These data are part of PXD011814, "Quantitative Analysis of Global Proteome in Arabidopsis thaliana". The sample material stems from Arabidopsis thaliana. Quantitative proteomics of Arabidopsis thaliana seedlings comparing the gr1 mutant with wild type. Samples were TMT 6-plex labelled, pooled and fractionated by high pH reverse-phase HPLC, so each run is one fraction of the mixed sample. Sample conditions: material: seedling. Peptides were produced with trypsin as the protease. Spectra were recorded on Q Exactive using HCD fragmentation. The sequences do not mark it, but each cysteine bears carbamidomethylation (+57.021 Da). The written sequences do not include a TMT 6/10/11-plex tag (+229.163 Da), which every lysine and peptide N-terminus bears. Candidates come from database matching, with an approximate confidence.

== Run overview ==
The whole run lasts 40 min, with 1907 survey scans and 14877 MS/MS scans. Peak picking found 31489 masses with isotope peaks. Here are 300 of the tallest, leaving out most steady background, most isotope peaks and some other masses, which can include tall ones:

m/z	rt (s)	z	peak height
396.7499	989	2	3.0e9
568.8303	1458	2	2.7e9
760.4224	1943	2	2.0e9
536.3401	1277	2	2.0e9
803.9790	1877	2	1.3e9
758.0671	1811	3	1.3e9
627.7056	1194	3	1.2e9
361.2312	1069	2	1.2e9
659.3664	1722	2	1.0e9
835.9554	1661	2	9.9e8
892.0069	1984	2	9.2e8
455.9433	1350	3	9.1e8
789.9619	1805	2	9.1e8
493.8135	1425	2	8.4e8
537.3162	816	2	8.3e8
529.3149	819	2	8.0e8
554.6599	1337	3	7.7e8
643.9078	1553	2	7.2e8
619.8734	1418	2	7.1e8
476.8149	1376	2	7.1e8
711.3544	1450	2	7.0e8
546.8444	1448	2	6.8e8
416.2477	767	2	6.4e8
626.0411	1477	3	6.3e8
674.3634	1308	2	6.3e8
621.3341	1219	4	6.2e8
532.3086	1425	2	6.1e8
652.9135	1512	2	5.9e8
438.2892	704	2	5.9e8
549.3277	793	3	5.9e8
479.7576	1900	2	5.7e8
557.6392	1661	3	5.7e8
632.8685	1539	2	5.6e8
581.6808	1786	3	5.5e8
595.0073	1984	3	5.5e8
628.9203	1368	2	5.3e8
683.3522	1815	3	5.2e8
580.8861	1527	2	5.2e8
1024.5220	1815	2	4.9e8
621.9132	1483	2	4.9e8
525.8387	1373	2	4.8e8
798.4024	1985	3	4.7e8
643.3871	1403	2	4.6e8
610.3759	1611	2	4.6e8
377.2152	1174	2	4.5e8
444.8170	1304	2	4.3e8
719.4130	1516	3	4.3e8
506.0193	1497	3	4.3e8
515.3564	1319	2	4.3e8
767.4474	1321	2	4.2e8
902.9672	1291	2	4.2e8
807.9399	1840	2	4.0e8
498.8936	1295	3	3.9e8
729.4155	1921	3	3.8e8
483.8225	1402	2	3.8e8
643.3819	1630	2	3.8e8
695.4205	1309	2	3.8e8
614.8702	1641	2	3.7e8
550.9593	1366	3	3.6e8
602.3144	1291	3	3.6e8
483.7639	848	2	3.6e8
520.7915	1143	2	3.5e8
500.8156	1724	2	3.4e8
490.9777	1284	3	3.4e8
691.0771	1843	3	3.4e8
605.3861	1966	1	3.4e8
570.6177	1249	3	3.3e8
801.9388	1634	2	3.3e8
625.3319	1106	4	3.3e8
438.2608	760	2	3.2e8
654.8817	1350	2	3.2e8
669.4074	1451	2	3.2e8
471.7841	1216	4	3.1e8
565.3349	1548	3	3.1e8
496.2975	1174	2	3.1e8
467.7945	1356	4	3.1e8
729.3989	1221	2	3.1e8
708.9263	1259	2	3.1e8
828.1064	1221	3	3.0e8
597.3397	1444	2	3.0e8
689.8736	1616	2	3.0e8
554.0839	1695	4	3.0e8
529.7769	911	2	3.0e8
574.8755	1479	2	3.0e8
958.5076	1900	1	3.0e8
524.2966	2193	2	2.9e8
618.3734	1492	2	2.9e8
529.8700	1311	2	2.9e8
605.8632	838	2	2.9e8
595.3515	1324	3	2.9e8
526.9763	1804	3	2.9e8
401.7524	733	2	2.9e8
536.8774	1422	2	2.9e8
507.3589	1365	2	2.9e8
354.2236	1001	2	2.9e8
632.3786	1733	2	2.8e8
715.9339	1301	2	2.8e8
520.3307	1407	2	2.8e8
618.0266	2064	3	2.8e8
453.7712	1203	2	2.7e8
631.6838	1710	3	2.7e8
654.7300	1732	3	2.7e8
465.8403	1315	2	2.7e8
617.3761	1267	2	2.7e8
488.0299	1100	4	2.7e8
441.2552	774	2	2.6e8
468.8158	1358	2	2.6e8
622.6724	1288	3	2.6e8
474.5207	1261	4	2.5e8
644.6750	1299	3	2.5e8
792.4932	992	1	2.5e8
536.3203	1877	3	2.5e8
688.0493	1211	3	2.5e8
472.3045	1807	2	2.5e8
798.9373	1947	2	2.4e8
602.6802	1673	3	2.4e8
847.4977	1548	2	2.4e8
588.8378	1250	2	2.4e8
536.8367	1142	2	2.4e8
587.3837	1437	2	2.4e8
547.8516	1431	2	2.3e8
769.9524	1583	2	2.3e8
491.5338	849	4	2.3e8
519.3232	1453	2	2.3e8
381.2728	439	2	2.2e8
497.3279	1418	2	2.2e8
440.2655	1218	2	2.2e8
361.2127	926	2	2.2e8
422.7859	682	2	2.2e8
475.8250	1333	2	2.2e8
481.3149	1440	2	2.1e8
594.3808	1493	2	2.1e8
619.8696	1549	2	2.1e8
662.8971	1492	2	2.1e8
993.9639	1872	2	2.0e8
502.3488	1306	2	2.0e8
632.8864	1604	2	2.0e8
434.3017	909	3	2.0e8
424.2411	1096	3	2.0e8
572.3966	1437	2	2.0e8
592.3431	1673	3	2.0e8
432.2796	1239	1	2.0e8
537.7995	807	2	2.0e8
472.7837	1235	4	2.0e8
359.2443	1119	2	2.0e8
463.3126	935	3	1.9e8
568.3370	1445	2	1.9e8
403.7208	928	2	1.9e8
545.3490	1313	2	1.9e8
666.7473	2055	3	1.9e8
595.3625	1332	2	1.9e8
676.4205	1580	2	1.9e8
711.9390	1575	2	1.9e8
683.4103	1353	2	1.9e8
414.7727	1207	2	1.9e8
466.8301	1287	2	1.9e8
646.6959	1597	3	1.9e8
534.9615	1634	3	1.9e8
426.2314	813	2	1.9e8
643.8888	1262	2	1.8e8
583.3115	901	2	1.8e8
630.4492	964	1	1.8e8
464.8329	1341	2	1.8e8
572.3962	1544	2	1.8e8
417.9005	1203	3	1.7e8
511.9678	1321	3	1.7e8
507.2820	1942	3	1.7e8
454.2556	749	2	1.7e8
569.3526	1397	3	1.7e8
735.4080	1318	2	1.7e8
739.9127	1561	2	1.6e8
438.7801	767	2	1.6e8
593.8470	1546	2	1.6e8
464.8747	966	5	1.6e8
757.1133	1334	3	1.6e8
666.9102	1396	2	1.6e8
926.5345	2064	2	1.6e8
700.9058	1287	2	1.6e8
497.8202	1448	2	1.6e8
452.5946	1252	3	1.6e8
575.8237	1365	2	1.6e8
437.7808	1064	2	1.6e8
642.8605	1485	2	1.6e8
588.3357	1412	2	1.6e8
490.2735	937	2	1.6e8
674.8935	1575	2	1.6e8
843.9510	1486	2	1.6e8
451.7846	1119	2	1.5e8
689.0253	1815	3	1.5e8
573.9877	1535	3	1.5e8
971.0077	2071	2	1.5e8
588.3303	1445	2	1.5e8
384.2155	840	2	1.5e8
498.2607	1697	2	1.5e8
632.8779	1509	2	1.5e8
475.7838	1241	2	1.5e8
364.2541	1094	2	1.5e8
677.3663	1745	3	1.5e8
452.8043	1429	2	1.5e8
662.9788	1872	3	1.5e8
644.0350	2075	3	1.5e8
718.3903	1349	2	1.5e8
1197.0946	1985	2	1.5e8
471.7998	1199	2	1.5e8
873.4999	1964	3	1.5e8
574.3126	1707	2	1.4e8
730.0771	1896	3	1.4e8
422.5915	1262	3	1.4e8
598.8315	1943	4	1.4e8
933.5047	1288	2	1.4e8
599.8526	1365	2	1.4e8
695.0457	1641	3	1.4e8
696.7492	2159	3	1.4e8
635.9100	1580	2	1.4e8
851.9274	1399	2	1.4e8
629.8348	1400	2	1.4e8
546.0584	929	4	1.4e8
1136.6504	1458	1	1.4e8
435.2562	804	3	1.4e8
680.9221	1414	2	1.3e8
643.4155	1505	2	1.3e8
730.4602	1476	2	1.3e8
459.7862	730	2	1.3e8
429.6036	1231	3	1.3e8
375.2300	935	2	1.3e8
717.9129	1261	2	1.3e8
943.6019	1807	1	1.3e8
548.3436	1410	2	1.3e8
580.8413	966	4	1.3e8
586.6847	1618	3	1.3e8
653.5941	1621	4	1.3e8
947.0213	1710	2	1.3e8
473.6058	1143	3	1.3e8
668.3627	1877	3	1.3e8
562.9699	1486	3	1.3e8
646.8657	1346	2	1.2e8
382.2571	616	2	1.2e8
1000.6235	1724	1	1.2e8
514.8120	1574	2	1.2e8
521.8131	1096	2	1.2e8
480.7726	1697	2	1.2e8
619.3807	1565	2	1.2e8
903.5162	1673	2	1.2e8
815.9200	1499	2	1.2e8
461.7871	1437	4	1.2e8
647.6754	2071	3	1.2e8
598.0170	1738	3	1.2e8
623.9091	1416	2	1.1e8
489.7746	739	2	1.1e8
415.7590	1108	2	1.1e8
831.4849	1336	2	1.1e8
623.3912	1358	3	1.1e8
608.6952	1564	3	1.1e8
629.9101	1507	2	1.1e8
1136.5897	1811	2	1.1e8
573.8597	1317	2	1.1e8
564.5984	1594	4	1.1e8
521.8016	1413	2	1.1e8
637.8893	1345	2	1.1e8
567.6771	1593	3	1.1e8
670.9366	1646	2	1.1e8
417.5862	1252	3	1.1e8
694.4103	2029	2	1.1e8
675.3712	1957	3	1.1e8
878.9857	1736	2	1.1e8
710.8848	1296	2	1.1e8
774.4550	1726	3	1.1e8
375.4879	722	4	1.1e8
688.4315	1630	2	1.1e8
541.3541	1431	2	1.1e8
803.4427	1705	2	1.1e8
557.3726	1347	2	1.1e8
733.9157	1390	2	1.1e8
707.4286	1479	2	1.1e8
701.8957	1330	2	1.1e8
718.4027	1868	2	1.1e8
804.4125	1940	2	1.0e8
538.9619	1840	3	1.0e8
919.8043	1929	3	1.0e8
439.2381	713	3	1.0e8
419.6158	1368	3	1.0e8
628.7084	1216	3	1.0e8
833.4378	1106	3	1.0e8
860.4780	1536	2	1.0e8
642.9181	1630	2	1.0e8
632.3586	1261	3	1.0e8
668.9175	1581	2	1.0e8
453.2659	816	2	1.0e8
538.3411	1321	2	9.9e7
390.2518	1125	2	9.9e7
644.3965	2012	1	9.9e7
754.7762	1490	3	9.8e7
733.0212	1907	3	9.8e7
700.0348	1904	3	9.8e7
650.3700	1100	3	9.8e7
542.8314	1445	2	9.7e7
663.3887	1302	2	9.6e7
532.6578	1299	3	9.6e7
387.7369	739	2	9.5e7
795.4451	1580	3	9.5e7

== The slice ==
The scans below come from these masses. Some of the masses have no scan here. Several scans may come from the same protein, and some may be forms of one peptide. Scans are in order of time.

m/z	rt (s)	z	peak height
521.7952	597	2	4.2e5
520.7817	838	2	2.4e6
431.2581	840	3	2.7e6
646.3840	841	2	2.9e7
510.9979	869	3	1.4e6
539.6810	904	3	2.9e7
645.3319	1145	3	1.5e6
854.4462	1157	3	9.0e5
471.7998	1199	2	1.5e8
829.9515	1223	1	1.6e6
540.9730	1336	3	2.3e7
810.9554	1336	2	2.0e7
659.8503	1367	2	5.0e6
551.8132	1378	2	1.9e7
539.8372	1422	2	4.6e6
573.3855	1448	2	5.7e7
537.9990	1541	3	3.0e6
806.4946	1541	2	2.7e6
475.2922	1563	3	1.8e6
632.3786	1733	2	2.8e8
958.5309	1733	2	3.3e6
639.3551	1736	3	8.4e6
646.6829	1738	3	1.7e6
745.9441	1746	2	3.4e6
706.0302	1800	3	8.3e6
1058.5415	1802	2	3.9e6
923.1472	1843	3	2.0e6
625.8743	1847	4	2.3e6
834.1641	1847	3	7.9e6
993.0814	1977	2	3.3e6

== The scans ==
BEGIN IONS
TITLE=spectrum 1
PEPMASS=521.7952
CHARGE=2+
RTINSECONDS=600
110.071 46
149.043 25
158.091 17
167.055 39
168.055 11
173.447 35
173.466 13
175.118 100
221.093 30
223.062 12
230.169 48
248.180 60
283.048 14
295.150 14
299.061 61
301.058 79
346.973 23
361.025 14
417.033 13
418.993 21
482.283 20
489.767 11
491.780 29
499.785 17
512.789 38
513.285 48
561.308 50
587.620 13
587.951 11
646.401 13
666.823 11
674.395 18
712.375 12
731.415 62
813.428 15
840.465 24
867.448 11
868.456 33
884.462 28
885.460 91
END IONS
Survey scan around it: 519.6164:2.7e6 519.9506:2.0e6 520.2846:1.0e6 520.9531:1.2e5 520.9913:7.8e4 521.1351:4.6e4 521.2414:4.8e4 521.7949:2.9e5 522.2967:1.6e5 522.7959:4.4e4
Peak identities:
mz,ion
175.118,y1 +R
482.283,y4 +IGH
712.375,y6 +TE
561.308,b3 +TTE
674.395,b4 +I
731.415,b5 +G
158.091,y1-NH3
295.150,y2-NH3
646.401,a4
512.789,prec-H2O++
513.285,prec-NH3++
110.071,H immonium
230.169,cleaved tag
Suggested sequence: TTEIGHR - medium
Source protein: Probable ADP-ribosylation factor GTPase-activating protein AGD6 (AGD6, Q9M354), if the peptide is right

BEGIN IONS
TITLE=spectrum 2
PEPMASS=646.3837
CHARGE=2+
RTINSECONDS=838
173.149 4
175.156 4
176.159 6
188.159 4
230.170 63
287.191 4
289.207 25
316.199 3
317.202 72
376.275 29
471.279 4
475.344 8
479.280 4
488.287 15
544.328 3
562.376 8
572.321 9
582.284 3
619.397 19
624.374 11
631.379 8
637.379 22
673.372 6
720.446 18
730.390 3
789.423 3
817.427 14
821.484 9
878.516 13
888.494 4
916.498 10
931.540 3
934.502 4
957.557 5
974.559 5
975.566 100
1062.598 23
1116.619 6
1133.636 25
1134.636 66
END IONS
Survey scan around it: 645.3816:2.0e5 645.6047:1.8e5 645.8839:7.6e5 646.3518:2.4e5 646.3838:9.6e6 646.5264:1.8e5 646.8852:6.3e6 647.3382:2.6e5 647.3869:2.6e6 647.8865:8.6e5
Peak identities:
mz,ion
376.275,y1 +K
475.344,y2 +V
562.376,y3 +S
619.397,y4 +G
720.446,y5 +T
821.484,y6 +T
878.516,y7 +G
975.566,y8 +P
488.287,y8++
317.202,b1 +S
471.279,b3 +PG
572.321,b4 +T
673.372,b5 +T
730.390,b6 +G
817.427,b7 +S
916.498,b8 +V
957.557,y8-H2O
479.280,y8-H2O++
289.207,a1
544.328,a4
888.494,a8
637.379,prec-H2O++
230.170,cleaved tag
Suggested sequence: SPGTTGSVK - high
Source protein: 3-isopropylmalate dehydratase large subunit, chloroplastic (IIL1, Q94AR8)

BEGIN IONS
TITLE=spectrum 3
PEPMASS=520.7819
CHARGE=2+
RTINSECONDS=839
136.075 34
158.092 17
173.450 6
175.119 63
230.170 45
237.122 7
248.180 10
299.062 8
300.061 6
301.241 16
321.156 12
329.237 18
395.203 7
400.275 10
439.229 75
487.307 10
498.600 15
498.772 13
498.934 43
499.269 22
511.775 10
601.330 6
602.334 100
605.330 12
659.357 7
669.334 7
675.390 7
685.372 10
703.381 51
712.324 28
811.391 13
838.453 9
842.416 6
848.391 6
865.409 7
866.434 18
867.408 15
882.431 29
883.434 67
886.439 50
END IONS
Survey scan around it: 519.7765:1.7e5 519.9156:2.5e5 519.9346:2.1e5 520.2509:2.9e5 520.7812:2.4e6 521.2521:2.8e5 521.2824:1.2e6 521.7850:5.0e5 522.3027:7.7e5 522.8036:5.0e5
Peak identities:
mz,ion
175.119,y1 +R
439.229,y3 +TY
712.324,y6 +ASD
329.237,b1 +V
400.275,b2 +A
487.307,b3 +S
602.334,b4 +D
703.381,b5 +T
158.092,y1-NH3
321.156,y2-NH3
685.372,b5-H2O
301.241,a1
675.390,a5
511.775,prec-H2O++
136.075,Y immonium
230.170,cleaved tag
Suggested sequence: VASDTYR - high
Source protein: hypothetical protein (AT9943_LOCUS23038, A0A7G2FJQ5)

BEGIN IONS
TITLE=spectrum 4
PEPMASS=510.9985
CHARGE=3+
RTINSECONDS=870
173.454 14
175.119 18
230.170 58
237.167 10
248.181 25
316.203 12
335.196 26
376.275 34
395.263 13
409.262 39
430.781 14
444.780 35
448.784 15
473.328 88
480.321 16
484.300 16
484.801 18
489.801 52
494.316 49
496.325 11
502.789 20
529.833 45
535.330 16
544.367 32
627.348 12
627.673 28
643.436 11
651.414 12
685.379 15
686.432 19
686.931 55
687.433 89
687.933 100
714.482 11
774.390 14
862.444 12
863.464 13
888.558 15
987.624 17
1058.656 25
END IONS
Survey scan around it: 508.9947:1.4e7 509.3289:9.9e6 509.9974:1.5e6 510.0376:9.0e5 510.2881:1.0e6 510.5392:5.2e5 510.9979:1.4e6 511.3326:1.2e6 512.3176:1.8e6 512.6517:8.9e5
Peak identities:
mz,ion
376.275,y1 +K
473.328,y2 +P
237.167,y2++
544.367,y3 +A
643.436,y4 +V
714.482,y5 +A
409.262,b3++ +KTE
888.558,b4 +A
444.780,b4++
987.624,b5 +V
494.316,b5++
1058.656,b6 +A
529.833,b6++
230.170,cleaved tag
Suggested sequence: KTEAVAPK - high
Source protein: Probable ADP-ribosylation factor GTPase-activating protein AGD6 (AGD6, Q9M354)

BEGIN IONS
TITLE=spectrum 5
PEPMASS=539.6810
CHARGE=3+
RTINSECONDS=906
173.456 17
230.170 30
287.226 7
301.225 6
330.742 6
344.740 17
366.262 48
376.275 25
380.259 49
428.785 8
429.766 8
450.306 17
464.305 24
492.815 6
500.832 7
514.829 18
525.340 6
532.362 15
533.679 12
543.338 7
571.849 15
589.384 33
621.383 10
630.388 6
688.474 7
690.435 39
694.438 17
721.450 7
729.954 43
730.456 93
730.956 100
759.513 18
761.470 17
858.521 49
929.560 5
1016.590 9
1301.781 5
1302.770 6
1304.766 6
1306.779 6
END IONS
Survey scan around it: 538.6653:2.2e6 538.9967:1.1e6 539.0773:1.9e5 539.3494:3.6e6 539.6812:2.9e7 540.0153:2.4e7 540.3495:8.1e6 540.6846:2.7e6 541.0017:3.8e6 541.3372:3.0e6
Peak identities:
mz,ion
376.275,y1 +K
589.384,y3 +NV
464.305,b4++
514.829,b5++ +T
571.849,b6++ +N
621.383,b7++ +V
533.679,prec-H2O+++
Suggested sequence: RPSKTNVK - very low
Source protein: Uncharacterized protein AT4g36840 (C7A10.520, O23199), if the peptide is right

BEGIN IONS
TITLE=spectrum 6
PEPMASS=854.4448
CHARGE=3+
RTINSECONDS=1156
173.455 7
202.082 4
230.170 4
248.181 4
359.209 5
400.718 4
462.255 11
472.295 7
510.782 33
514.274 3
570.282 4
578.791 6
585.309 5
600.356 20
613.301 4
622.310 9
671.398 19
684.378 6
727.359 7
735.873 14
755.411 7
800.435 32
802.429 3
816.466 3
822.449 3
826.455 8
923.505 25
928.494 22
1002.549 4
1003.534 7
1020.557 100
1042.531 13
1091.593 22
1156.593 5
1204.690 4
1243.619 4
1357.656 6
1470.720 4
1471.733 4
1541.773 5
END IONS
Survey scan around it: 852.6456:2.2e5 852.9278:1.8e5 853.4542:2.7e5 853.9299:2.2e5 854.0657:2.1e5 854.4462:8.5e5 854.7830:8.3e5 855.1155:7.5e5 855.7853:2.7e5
Peak identities:
mz,ion
514.274,y4
585.309,y5 +A
684.378,y6 +V
755.411,y7 +A
826.455,y8 +A
923.505,y9 +P
462.255,y9++
1020.557,y10 +P
510.782,y10++
1091.593,y11 +A
1204.690,y12 +L
359.209,b1 +E
472.295,b2 +L
600.356,b3 +Q
671.398,b4 +A
800.435,b5 +E
928.494,b6 +Q
1042.531,b7 +N
1156.593,b8 +N
1243.619,b9 +S
1357.656,b10 +N
1470.720,b11 +L
1541.773,b12 +A
1002.549,y10-H2O
1003.534,y10-NH3
202.082,int(NS)
230.170,cleaved tag
1471.733,b11 isotope
Suggested sequence: ELQAEQNNSNLAPPAAVATHTR - high
Source protein: Probable splicing factor 3A subunit 1 (At1g14650, Q8RXF1)

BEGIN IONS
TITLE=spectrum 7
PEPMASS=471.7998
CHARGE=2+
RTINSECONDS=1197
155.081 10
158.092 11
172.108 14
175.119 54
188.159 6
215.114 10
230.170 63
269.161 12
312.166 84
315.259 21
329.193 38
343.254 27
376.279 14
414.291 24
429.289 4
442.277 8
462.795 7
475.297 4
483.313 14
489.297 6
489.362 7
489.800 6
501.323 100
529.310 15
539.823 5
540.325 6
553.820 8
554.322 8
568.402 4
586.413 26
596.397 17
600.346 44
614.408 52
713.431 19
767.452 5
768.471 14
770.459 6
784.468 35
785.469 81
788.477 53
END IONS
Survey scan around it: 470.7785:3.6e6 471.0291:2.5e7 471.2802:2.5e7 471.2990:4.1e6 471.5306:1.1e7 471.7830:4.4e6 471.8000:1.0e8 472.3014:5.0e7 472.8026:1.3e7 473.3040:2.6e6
Peak identities:
mz,ion
175.119,y1 +R
329.193,y3 +PG
442.277,y4 +I
529.310,y5 +S
600.346,y6 +A
343.254,b1 +L
414.291,b2 +A
501.323,b3 +S
614.408,b4 +I
158.092,y1-NH3
215.114,y2-NH3
312.166,y3-NH3
483.313,b3-H2O
596.397,b4-H2O
315.259,a1
586.413,a4
462.795,prec-H2O++
155.081,int(PG)
230.170,cleaved tag
Suggested sequence: LASIPGR - low / LASLPGR - low
Mass alone cannot separate the I and L versions.
Source protein: Beta-galactosidase related protein (DEG3, Q9M0G1)

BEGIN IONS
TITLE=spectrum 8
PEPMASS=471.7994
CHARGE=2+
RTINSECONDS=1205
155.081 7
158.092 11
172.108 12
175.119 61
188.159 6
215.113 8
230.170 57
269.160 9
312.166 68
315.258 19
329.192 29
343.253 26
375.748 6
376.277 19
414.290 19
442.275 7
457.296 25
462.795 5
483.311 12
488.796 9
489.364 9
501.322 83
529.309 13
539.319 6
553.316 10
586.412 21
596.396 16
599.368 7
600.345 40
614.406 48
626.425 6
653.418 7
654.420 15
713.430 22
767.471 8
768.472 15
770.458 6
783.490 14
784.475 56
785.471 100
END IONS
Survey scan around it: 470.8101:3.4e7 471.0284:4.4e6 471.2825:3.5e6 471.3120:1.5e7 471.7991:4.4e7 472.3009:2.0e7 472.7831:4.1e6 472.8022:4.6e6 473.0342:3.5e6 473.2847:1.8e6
Peak identities:
mz,ion
175.119,y1 +R
329.192,y3 +PG
442.275,y4 +I
529.309,y5 +S
600.345,y6 +A
343.253,b1 +L
414.290,b2 +A
501.322,b3 +S
614.406,b4 +I
158.092,y1-NH3
215.113,y2-NH3
312.166,y3-NH3
483.311,b3-H2O
596.396,b4-H2O
315.258,a1
586.412,a4
462.795,prec-H2O++
155.081,int(PG)
230.170,cleaved tag
Suggested sequence: LASIPGR - low / LASLPGR - low
Mass alone cannot separate the I and L versions.
Source protein: Beta-galactosidase related protein (DEG3, Q9M0G1)

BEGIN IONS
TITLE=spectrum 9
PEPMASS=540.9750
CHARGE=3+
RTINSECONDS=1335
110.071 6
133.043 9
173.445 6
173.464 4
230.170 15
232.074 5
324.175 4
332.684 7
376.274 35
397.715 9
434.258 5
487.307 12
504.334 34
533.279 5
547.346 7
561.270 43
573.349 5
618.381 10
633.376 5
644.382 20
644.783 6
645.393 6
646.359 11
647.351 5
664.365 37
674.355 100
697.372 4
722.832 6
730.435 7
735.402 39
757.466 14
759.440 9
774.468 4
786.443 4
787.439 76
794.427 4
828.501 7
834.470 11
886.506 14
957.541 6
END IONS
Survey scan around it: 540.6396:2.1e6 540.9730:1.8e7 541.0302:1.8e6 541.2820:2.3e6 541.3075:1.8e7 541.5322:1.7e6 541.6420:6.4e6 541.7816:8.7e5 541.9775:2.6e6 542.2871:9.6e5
Peak identities:
mz,ion
376.274,y1 +K
504.334,y2 +Q
664.365,y3 +C
332.684,y3++
735.402,y4 +A
834.470,y5 +V
561.270,b3 +DSE
674.355,b4 +L
787.439,b5 +I
886.506,b6 +V
957.541,b7 +A
487.307,y2-NH3
324.175,y3-NH3++
533.279,a3
646.359,a4
759.440,a5
232.074,int(AC)
133.043,C(cam) immonium
230.170,cleaved tag
Suggested sequence: DSELIVACQK - fairly high
Source protein: Rhodanese-like domain-containing protein 11, chloroplastic (STR11, Q0WWT7)

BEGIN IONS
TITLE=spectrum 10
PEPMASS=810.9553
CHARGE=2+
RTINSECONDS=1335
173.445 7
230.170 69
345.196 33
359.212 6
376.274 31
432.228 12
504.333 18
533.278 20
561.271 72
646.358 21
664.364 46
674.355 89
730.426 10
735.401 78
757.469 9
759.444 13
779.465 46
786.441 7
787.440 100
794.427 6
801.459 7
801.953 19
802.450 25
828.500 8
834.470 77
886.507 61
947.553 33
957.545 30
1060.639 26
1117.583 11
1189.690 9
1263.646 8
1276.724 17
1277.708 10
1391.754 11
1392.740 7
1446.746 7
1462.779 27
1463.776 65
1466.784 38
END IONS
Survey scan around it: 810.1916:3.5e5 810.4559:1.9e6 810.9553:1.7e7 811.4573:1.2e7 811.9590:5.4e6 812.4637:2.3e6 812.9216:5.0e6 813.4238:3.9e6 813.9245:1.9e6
Same neutral mass as scan 9, in a different charge state and at about the same time. Recurring here: scan 9's b5, b6, b7, y1, y2, y3, y4 and y5.
Peak identities:
mz,ion
376.274,y1 +K
504.333,y2 +Q
664.364,y3 +C
735.401,y4 +A
834.470,y5 +V
947.553,y6 +I
1060.639,y7 +L
1189.690,y8 +E
345.196,b1 +D
432.228,b2 +S
561.271,b3 +E
674.355,b4 +L
787.440,b5 +I
886.507,b6 +V
957.545,b7 +A
1117.583,b8 +C
646.358,y3-H2O
533.278,a3
759.444,a5
801.953,prec-H2O++
230.170,cleaved tag
802.450,prec-H2O++ isotope
Suggested sequence: DSELIVACQK - high
Source protein: Rhodanese-like domain-containing protein 11, chloroplastic (STR11, Q0WWT7)

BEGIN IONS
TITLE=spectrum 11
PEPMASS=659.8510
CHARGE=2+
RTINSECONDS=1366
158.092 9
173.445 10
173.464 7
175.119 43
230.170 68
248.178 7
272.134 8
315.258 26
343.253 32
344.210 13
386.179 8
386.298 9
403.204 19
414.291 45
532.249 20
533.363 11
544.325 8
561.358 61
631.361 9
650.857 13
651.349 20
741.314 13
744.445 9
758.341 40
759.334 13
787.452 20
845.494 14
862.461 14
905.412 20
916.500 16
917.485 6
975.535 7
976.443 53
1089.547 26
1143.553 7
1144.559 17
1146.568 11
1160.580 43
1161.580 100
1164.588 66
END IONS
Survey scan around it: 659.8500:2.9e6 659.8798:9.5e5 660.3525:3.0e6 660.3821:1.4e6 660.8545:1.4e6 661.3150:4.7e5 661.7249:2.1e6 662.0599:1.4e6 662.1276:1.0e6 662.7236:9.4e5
Peak identities:
mz,ion
175.119,y1 +R
403.204,y3 +NN
532.249,y4 +E
758.341,y6 +PE
905.412,y7 +F
976.443,y8 +A
343.253,b1 +L
414.291,b2 +A
561.358,b3 +F
787.452,b5 +PE
916.500,b6 +E
158.092,y1-NH3
272.134,y2-NH3
386.179,y3-NH3
741.314,y6-NH3
315.258,a1
386.298,a2
533.363,a3
230.170,cleaved tag
Suggested sequence: LAFPEENNR - high
Source protein: Oleoyl-acyl carrier protein thioesterase 1, chloroplastic (FATA, Q42561)

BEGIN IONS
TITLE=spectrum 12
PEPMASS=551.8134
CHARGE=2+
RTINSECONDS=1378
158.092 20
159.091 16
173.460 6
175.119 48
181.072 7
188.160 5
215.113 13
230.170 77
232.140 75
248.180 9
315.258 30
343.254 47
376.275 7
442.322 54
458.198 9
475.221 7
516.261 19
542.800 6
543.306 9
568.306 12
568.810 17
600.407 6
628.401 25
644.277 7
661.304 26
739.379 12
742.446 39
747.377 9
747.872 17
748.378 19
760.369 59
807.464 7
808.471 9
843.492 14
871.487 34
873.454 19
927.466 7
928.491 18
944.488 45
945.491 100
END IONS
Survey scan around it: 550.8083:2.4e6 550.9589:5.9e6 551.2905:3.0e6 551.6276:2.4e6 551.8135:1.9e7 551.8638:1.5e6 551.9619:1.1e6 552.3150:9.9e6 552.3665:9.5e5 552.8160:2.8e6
Peak identities:
mz,ion
175.119,y1 +R
232.140,y2 +G
475.221,y4 +NE
661.304,y5 +W
760.369,y6 +V
343.254,b1 +I
442.322,b2 +V
628.401,b3 +W
742.446,b4 +N
871.487,b5 +E
158.092,y1-NH3
215.113,y2-NH3
458.198,y4-NH3
644.277,y5-NH3
315.258,a1
600.407,a3
843.492,a5
159.091,W immonium
230.170,cleaved tag
Suggested sequence: IVWNEGR - high
Source protein: hypothetical protein (AT9943_LOCUS1897, A0A7G2DV77)

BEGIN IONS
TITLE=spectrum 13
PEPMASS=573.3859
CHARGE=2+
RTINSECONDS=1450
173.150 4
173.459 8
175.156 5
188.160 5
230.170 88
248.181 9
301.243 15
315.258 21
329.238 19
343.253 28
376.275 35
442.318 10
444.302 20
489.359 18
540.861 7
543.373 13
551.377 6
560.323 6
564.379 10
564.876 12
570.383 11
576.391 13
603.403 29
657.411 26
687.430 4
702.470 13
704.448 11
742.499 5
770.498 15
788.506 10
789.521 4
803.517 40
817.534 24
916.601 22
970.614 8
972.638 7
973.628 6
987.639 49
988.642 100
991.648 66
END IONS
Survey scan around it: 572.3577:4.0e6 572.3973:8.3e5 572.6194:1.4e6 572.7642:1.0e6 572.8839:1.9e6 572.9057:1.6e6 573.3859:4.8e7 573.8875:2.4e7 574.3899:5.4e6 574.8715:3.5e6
Peak identities:
mz,ion
376.275,y1 +K
489.359,y2 +L
576.391,y3 +S
704.448,y5 +GA
817.534,y6 +I
329.238,b1 +V
442.318,b2 +I
570.383,b4 +GA
657.411,b5 +S
770.498,b6 +L
301.243,a1
742.499,a6
564.379,prec-H2O++
564.876,prec-NH3++
230.170,cleaved tag
Suggested sequence: VIGASLK - very low / VLGASLK - very low
Mass alone cannot separate the I and L versions.
Source protein: Probable disease resistance protein At5g04720 (At5g04720, Q9LZ25) (or a close relative), if the peptide is right

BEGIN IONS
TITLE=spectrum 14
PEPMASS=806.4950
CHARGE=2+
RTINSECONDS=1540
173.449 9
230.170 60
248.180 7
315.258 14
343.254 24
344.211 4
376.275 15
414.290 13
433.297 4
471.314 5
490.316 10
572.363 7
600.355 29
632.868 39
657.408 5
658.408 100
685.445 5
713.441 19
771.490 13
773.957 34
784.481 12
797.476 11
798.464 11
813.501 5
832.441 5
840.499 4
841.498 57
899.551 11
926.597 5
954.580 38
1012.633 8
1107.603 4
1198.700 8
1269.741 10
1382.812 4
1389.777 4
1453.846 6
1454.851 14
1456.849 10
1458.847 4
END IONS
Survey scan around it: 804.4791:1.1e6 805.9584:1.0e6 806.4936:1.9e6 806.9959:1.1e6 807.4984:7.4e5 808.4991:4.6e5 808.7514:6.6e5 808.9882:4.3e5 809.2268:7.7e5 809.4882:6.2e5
Peak identities:
mz,ion
376.275,y1 +K
490.316,y2 +N
658.408,y4 +PA
771.490,y5 +I
899.551,y6 +Q
1012.633,y7 +I
1198.700,y9 +GE
1269.741,y10 +A
343.254,b1 +I
414.290,b2 +A
471.314,b3 +G
600.355,b4 +E
713.441,b5 +I
841.498,b6 +Q
954.580,b7 +I
315.258,a1
572.363,a4
685.445,a5
813.501,a6
230.170,cleaved tag
Suggested sequence: IAGEIQIPANK - high
Source protein: Probable splicing factor 3A subunit 1 (At1g14650, Q8RXF1)

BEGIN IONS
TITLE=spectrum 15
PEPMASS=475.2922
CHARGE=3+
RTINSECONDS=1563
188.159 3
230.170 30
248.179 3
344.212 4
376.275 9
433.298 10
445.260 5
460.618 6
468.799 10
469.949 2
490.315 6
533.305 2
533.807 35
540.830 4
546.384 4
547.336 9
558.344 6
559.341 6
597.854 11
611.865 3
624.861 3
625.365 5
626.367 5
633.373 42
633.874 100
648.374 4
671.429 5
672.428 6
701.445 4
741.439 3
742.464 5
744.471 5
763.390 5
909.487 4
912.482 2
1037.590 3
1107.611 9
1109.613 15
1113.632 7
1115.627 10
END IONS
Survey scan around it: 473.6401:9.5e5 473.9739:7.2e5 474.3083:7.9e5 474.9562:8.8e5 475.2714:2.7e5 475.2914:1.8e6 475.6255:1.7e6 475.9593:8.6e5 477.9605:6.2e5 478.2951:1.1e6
Peak identities:
mz,ion
558.344,y5
671.429,y6 +L
742.464,y7 +A
230.170,cleaved tag
Suggested sequence: QINPALGGLRR - low
Source protein: hypothetical protein (At5g50510, A0A178UNF3), if the peptide is right

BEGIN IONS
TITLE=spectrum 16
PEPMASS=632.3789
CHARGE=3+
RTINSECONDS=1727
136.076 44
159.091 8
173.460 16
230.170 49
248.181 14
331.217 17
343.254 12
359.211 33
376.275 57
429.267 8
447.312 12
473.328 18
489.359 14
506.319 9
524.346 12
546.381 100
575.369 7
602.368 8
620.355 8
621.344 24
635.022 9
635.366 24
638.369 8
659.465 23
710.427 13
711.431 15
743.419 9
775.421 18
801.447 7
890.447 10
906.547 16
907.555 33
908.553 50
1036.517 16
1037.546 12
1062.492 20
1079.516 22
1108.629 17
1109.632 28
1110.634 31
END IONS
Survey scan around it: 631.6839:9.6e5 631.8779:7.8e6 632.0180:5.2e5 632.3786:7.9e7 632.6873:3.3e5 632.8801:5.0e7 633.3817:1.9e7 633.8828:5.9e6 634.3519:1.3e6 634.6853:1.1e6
Peak identities: no ion series assigned
Suggested sequence: none found

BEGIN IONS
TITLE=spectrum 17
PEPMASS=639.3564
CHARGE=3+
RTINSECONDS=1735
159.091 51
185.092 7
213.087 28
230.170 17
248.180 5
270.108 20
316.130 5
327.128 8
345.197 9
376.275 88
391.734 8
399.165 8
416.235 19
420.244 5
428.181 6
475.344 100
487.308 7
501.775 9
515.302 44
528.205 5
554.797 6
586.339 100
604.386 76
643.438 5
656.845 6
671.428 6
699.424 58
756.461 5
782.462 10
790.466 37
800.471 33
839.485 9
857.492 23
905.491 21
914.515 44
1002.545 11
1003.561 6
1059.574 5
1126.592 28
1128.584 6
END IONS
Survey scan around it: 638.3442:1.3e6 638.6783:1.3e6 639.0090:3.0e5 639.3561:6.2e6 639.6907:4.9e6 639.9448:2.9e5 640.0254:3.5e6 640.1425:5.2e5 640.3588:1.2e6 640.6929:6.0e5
Peak identities:
mz,ion
376.275,y1 +K
475.344,y2 +V
604.386,y3 +E
790.466,y4 +W
905.491,y5 +D
1002.545,y6 +P
501.775,y6++
1059.574,y7 +G
345.197,b1 +D
416.235,b2 +A
515.302,b3 +V
586.339,b4 +A
699.424,b5 +L
800.471,b6 +T
857.492,b7 +G
914.515,b8 +G
1126.592,b10 +PD
782.462,b6-H2O
839.485,b7-H2O
487.308,a3
671.428,a5
185.092,int(PD-CO)
213.087,int(PD)
270.108,int(GPD)
316.130,int(WE)
327.128,int(GGPD)
399.165,int(PDW)
528.205,int(PDWE)
159.091,W immonium
230.170,cleaved tag
Suggested sequence: DAVALTGGPDWEVK - high
Source protein: Peroxidase 17 (PER17, Q9SJZ2)

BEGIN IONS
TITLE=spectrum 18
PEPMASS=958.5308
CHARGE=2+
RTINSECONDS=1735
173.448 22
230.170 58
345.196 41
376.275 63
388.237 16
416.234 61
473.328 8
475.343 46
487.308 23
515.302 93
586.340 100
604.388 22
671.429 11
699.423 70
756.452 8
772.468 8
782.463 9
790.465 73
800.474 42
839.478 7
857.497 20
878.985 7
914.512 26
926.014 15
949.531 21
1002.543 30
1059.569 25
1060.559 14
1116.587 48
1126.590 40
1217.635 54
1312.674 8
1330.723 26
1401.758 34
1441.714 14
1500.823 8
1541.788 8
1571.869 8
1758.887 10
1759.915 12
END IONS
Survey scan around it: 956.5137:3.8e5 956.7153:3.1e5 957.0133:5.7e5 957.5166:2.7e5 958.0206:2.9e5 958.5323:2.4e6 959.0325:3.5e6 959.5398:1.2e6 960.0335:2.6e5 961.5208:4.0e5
The same neutral mass as scan 17, in a different charge state and at about the same time. Shared peaks include that scan's b8, b10, y1, y2, y3, y4, y6 and y7.
Peak identities:
mz,ion
376.275,y1 +K
475.343,y2 +V
604.388,y3 +E
790.465,y4 +W
1002.543,y6 +PD
1059.569,y7 +G
1116.587,y8 +G
1217.635,y9 +T
1330.723,y10 +L
1401.758,y11 +A
1500.823,y12 +V
1571.869,y13 +A
345.196,b1 +D
416.234,b2 +A
515.302,b3 +V
586.340,b4 +A
699.423,b5 +L
800.474,b6 +T
857.497,b7 +G
914.512,b8 +G
1126.590,b10 +PD
1312.674,b11 +W
1441.714,b12 +E
782.463,b6-H2O
839.478,b7-H2O
388.237,a2
487.308,a3
671.429,a5
949.531,prec-H2O++
230.170,cleaved tag
Suggested sequence: DAVALTGGPDWEVK - high
Source protein: Peroxidase 17 (PER17, Q9SJZ2)

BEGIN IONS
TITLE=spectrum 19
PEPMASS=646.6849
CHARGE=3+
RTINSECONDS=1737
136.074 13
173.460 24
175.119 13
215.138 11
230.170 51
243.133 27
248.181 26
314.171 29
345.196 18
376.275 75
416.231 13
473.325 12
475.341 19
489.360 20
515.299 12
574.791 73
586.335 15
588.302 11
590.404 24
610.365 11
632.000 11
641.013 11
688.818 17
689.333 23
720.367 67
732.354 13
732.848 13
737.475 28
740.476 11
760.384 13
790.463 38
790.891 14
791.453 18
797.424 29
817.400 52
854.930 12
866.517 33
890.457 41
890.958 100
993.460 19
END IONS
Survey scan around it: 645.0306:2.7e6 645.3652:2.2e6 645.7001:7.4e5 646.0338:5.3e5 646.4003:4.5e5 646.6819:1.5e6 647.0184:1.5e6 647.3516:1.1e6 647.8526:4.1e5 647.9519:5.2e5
Against scan 17, the neutral mass is about 21.99 Da heavier. Shared peaks include that scan's b1, b2, b3, b4, y1, y2 and y4.
Peak identities:
mz,ion
376.275,y1 +K
475.341,y2 +V
790.463,y4 +WE
797.424,y13++
345.196,b1 +D
416.231,b2 +A
515.299,b3 +V
586.335,b4 +A
641.013,prec-NH3+++
230.170,cleaved tag
Suggested sequence: DAVALTGGPDWEVK + a sodium ion in place of a proton (+21.982 Da) (site open) - fairly high
Source protein: Peroxidase 17 (PER17, Q9SJZ2)

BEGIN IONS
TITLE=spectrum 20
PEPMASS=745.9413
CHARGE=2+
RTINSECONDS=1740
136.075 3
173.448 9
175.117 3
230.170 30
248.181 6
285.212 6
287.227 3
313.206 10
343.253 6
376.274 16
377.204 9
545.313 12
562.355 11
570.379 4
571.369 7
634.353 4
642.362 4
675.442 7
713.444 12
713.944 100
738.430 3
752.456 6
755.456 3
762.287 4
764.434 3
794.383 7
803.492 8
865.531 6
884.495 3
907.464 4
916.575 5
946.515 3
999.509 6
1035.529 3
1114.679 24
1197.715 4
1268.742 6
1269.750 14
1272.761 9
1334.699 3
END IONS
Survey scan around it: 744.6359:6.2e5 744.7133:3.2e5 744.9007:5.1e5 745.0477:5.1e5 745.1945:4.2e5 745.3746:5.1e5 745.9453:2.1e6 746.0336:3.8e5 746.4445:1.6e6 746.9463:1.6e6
Peak identities:
mz,ion
376.274,y1 +K
562.355,y2 +W
675.442,y3 +L
803.492,y4 +Q
916.575,y5 +I
1114.679,y7 +PT
377.204,b1 +M(+15.99)
865.531,b6-CH4SO
713.944,prec-CH4SO++
230.170,cleaved tag
Suggested sequence: M(+15.99)PTIQLWK - high
Source protein: Thioredoxin-like 3-1, chloroplastic (WCRKC1, Q9FG36)

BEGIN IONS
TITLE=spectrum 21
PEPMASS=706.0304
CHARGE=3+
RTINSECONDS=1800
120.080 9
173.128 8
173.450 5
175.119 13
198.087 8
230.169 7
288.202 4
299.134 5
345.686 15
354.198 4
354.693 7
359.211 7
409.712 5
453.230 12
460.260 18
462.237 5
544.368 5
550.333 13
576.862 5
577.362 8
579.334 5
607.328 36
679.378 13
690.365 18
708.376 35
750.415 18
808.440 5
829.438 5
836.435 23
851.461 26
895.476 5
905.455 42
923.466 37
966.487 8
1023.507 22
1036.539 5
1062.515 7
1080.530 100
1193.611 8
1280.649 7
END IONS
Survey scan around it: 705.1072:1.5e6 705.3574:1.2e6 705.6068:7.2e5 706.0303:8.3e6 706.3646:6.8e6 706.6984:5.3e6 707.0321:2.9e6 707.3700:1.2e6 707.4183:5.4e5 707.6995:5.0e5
Peak identities:
mz,ion
175.119,y1 +R
288.202,y2 +L
550.333,y4 +YV
679.378,y5 +E
750.415,y6 +A
851.461,y7 +T
966.487,y8 +D
1023.507,y9 +G
1080.530,y10 +G
1193.611,y11 +I
1280.649,y12 +S
359.211,b1 +E
460.260,b2 +T
607.328,b3 +F
708.376,b4 +T
836.435,b5 +Q
923.466,b6 +S
1062.515,y10-H2O
690.365,b4-H2O
905.455,b6-H2O
579.334,a3
808.440,a5
895.476,a6
120.080,F immonium
230.169,cleaved tag
Suggested sequence: ETFTQSIGGDTAEYVLR - high
Source protein: Probable flavonol synthase 5 (FLS5, Q9FFQ4)

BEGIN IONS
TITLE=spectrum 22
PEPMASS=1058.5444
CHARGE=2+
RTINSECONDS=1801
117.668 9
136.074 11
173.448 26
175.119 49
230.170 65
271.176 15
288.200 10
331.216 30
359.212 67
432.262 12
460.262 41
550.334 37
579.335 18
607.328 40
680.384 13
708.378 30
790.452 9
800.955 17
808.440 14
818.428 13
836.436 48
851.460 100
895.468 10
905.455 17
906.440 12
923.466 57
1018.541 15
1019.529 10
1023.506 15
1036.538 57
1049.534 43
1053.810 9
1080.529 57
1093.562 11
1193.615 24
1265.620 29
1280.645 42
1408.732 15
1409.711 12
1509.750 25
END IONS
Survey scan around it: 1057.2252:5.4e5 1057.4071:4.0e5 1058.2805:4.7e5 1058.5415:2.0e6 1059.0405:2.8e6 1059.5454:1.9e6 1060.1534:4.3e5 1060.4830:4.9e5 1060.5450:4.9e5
Same neutral mass as scan 21, at another charge and at about the same time. Recurring here: that scan's y1, y2, y4, y7, y9, y10, y11 and y12.
Peak identities:
mz,ion
175.119,y1 +R
288.200,y2 +L
550.334,y4 +YV
851.460,y7 +TAE
1023.506,y9 +GD
1080.529,y10 +G
1193.615,y11 +I
1280.645,y12 +S
1509.750,y14 +TQ
359.212,b1 +E
460.262,b2 +T
607.328,b3 +F
708.378,b4 +T
836.436,b5 +Q
923.466,b6 +S
1093.562,b8 +IG
1265.620,b10 +GD
271.176,y2-NH3
818.428,b5-H2O
905.455,b6-H2O
906.440,b6-NH3
1018.541,b7-H2O
1019.529,b7-NH3
331.216,a1
432.262,a2
579.335,a3
680.384,a4
808.440,a5
895.468,a6
1049.534,prec-H2O++
136.074,Y immonium
230.170,cleaved tag
Suggested sequence: ETFTQSIGGDTAEYVLR - high
Source protein: Probable flavonol synthase 5 (FLS5, Q9FFQ4)

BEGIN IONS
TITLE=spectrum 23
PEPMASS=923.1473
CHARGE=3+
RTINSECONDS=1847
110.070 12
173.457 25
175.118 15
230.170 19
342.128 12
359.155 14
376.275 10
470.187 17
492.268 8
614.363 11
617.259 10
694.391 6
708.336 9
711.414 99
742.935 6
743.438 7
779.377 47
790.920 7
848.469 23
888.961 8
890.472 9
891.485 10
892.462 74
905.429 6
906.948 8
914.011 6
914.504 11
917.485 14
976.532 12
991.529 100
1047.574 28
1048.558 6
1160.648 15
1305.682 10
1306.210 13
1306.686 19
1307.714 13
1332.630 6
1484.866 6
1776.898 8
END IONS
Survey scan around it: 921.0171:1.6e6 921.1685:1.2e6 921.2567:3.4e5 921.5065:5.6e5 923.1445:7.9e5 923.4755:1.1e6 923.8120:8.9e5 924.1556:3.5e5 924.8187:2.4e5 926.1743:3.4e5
Peak identities:
mz,ion
175.118,y1 +R
614.363,y6
711.414,y7 +P
848.469,y8 +H
976.532,y9 +Q
1047.574,y10 +A
1160.648,y11 +L
1307.714,y12 +F
1776.898,y16
888.961,y16++
492.268,b2 +FD
708.336,b4 +ES
779.377,b5 +A
892.462,b6 +L
991.529,b7 +V
1332.630,b10 +PED
694.391,y7-NH3
917.485,prec-NH3+++
342.128,int(PED)
470.187,int(PEDQ)
617.259,int(PEDQF)
110.070,H immonium
230.170,cleaved tag
Suggested sequence: FDESALVPEDQFLAQHPGPATIR - high
Source protein: Probable splicing factor 3A subunit 1 (At1g14650, Q8RXF1)

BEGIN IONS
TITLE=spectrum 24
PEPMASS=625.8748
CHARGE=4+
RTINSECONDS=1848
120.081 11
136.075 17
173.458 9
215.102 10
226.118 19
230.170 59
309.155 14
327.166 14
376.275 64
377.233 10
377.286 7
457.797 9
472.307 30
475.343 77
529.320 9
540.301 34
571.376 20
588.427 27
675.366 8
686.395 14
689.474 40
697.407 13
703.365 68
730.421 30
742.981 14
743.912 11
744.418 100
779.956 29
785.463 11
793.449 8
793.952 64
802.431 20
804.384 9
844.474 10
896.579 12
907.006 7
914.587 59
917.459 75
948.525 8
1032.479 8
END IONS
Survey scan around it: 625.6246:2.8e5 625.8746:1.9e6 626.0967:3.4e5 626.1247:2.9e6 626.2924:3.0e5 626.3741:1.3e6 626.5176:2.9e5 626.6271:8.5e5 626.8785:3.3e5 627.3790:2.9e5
Peak identities:
mz,ion
376.275,y1 +K
475.343,y2 +V
588.427,y3 +L
689.474,y4 +T
914.587,y6 +PQ
457.797,y6++
742.981,y9++ +NKV
540.301,b2 +FY
703.365,b3 +Y
802.431,b4 +V
917.459,b5 +D
744.418,b8++ +VNK
793.952,b9++ +V
896.579,y6-H2O
948.525,b12-NH3++
675.366,a3
215.102,int(VD)
226.118,int(PQ)
309.155,int(PQT-H2O)
327.166,int(PQT)
472.307,int(NK)
571.376,int(VNK)
120.081,F immonium
136.075,Y immonium
230.170,cleaved tag
Suggested sequence: FYYVDVNKVPQTLVK - high
Source protein: Thioredoxin-like 3-1, chloroplastic (WCRKC1, Q9FG36)

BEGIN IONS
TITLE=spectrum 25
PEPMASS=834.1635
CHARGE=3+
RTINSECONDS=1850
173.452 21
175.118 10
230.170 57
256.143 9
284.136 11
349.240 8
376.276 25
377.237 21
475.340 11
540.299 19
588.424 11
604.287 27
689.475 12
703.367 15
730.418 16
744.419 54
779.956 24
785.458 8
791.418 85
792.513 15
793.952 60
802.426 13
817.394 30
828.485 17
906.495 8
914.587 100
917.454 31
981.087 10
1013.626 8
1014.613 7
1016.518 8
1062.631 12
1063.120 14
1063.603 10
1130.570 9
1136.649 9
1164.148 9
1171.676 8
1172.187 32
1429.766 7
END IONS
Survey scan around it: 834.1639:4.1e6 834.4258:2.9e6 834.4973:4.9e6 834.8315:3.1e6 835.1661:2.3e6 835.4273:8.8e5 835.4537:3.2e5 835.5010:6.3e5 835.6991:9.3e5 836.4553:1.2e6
The same neutral mass as scan 24, in a different charge state and at about the same time. Shared peaks include that scan's b5, b8++, b9++, y1, y2, y3, y4 and y6.
Peak identities:
mz,ion
376.276,y1 +K
475.340,y2 +V
588.424,y3 +L
689.475,y4 +T
914.587,y6 +PQ
792.513,y10++
981.087,y13++ +YVD
1062.631,y14++ +Y
377.237,b1 +F
540.299,b2 +Y
703.367,b3 +Y
802.426,b4 +V
917.454,b5 +D
1016.518,b6 +V
1130.570,b7 +N
744.419,b8++ +K
793.952,b9++ +V
906.495,b11++ +PQ
1063.120,b14++ +TLV
349.240,a1
828.485,prec-NH3+++
230.170,cleaved tag
Suggested sequence: FYYVDVNKVPQTLVK - high
Source protein: Thioredoxin-like 3-1, chloroplastic (WCRKC1, Q9FG36)

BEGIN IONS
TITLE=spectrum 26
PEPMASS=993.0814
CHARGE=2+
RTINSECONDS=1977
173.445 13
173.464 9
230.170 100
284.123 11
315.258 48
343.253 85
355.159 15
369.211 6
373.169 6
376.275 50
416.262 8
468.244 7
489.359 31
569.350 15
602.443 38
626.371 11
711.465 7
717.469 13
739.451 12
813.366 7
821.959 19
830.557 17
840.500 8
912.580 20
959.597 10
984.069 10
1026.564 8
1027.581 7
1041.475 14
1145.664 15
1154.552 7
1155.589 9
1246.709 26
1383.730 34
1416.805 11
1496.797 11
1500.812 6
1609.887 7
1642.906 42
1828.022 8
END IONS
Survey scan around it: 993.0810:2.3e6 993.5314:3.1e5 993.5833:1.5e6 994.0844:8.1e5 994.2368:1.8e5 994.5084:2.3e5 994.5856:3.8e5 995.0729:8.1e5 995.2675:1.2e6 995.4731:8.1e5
Peak identities:
mz,ion
376.275,y1 +K
489.359,y2 +I
602.443,y3 +I
717.469,y4 +D
830.557,y5 +L
959.597,y6 +E
1145.664,y8 +GE
1246.709,y9 +T
1416.805,y11 +GI
1642.906,y13 +PE
821.959,y13++
343.253,b1 +L
569.350,b3 +PE
626.371,b4 +G
739.451,b5 +I
840.500,b6 +T
1026.564,b8 +GE
1383.730,b11 +ELD
1496.797,b12 +I
1609.887,b13 +I
315.258,a1
984.069,prec-H2O++
284.123,int(PEG)
230.170,cleaved tag
Suggested sequence: LPEGITGEELDIIK - high
Source protein: Probable splicing factor 3A subunit 1 (At1g14650, Q8RXF1)

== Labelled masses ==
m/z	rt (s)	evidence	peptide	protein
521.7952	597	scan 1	TTEIGHR (uncertain)	AGD6, if the peptide is right
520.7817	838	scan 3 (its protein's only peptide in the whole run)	VASDTYR	hypothetical protein (A0A7G2FJQ5) (rests on one peptide)
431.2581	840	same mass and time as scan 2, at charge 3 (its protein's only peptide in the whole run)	SPGTTGSVK	IIL1 (rests on one peptide)
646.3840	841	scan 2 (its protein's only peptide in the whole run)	SPGTTGSVK	IIL1 (rests on one peptide)
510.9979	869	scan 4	KTEAVAPK	AGD6
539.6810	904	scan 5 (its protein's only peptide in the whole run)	RPSKTNVK (only a guess)	C7A10.520, if the peptide is right (rests on one peptide)
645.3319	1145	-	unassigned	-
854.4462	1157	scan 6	ELQAEQNNSNLAPPAAVATHTR	At1g14650
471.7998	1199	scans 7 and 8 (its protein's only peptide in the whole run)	LASIPGR (I or L uncertain)	DEG3 (rests on one peptide)
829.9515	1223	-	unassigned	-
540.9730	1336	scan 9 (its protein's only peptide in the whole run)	DSELIVACQK	STR11 (rests on one peptide)
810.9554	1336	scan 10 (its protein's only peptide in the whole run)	DSELIVACQK	STR11 (rests on one peptide)
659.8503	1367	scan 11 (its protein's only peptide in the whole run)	LAFPEENNR	FATA (rests on one peptide)
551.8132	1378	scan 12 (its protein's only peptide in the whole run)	IVWNEGR	hypothetical protein (A0A7G2DV77) (rests on one peptide)
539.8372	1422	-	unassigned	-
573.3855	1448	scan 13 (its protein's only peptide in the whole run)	VIGASLK (only a guess)	At5g04720 (or a close relative), if the peptide is right (rests on one peptide)
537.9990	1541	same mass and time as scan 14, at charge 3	IAGEIQIPANK	At1g14650
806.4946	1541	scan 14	IAGEIQIPANK	At1g14650
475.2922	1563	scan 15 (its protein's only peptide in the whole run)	QINPALGGLRR (only a guess)	hypothetical protein (A0A178UNF3), if the peptide is right (rests on one peptide)
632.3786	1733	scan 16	unassigned	-
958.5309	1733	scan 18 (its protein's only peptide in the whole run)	DAVALTGGPDWEVK	PER17 (rests on one peptide)
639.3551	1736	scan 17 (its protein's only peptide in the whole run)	DAVALTGGPDWEVK	PER17 (rests on one peptide)
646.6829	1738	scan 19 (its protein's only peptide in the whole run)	DAVALTGGPDWEVK and a sodium ion in place of a proton (+21.982 Da), position not fixed by the fragments	PER17 (rests on one peptide)
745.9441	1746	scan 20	M(+15.99)PTIQLWK	WCRKC1
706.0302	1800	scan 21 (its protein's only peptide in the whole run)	ETFTQSIGGDTAEYVLR	FLS5 (rests on one peptide)
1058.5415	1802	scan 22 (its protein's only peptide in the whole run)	ETFTQSIGGDTAEYVLR	FLS5 (rests on one peptide)
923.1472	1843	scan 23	FDESALVPEDQFLAQHPGPATIR	At1g14650
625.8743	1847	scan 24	FYYVDVNKVPQTLVK	WCRKC1
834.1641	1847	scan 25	FYYVDVNKVPQTLVK	WCRKC1
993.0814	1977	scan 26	LPEGITGEELDIIK	At1g14650

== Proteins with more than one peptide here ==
- Scans 6, 14, 23 and 26: 4 peptides of Probable splicing factor 3A subunit 1 (At1g14650, Q8RXF1). These scans cover residues 36-57, 182-195, 684-706 and 736-746 of its 785 residues.
- Scans 20, 24 and 25: 2 peptides of Thioredoxin-like 3-1, chloroplastic (WCRKC1, Q9FG36). These scans cover residues 153-167 and 174-181 of its 210 residues.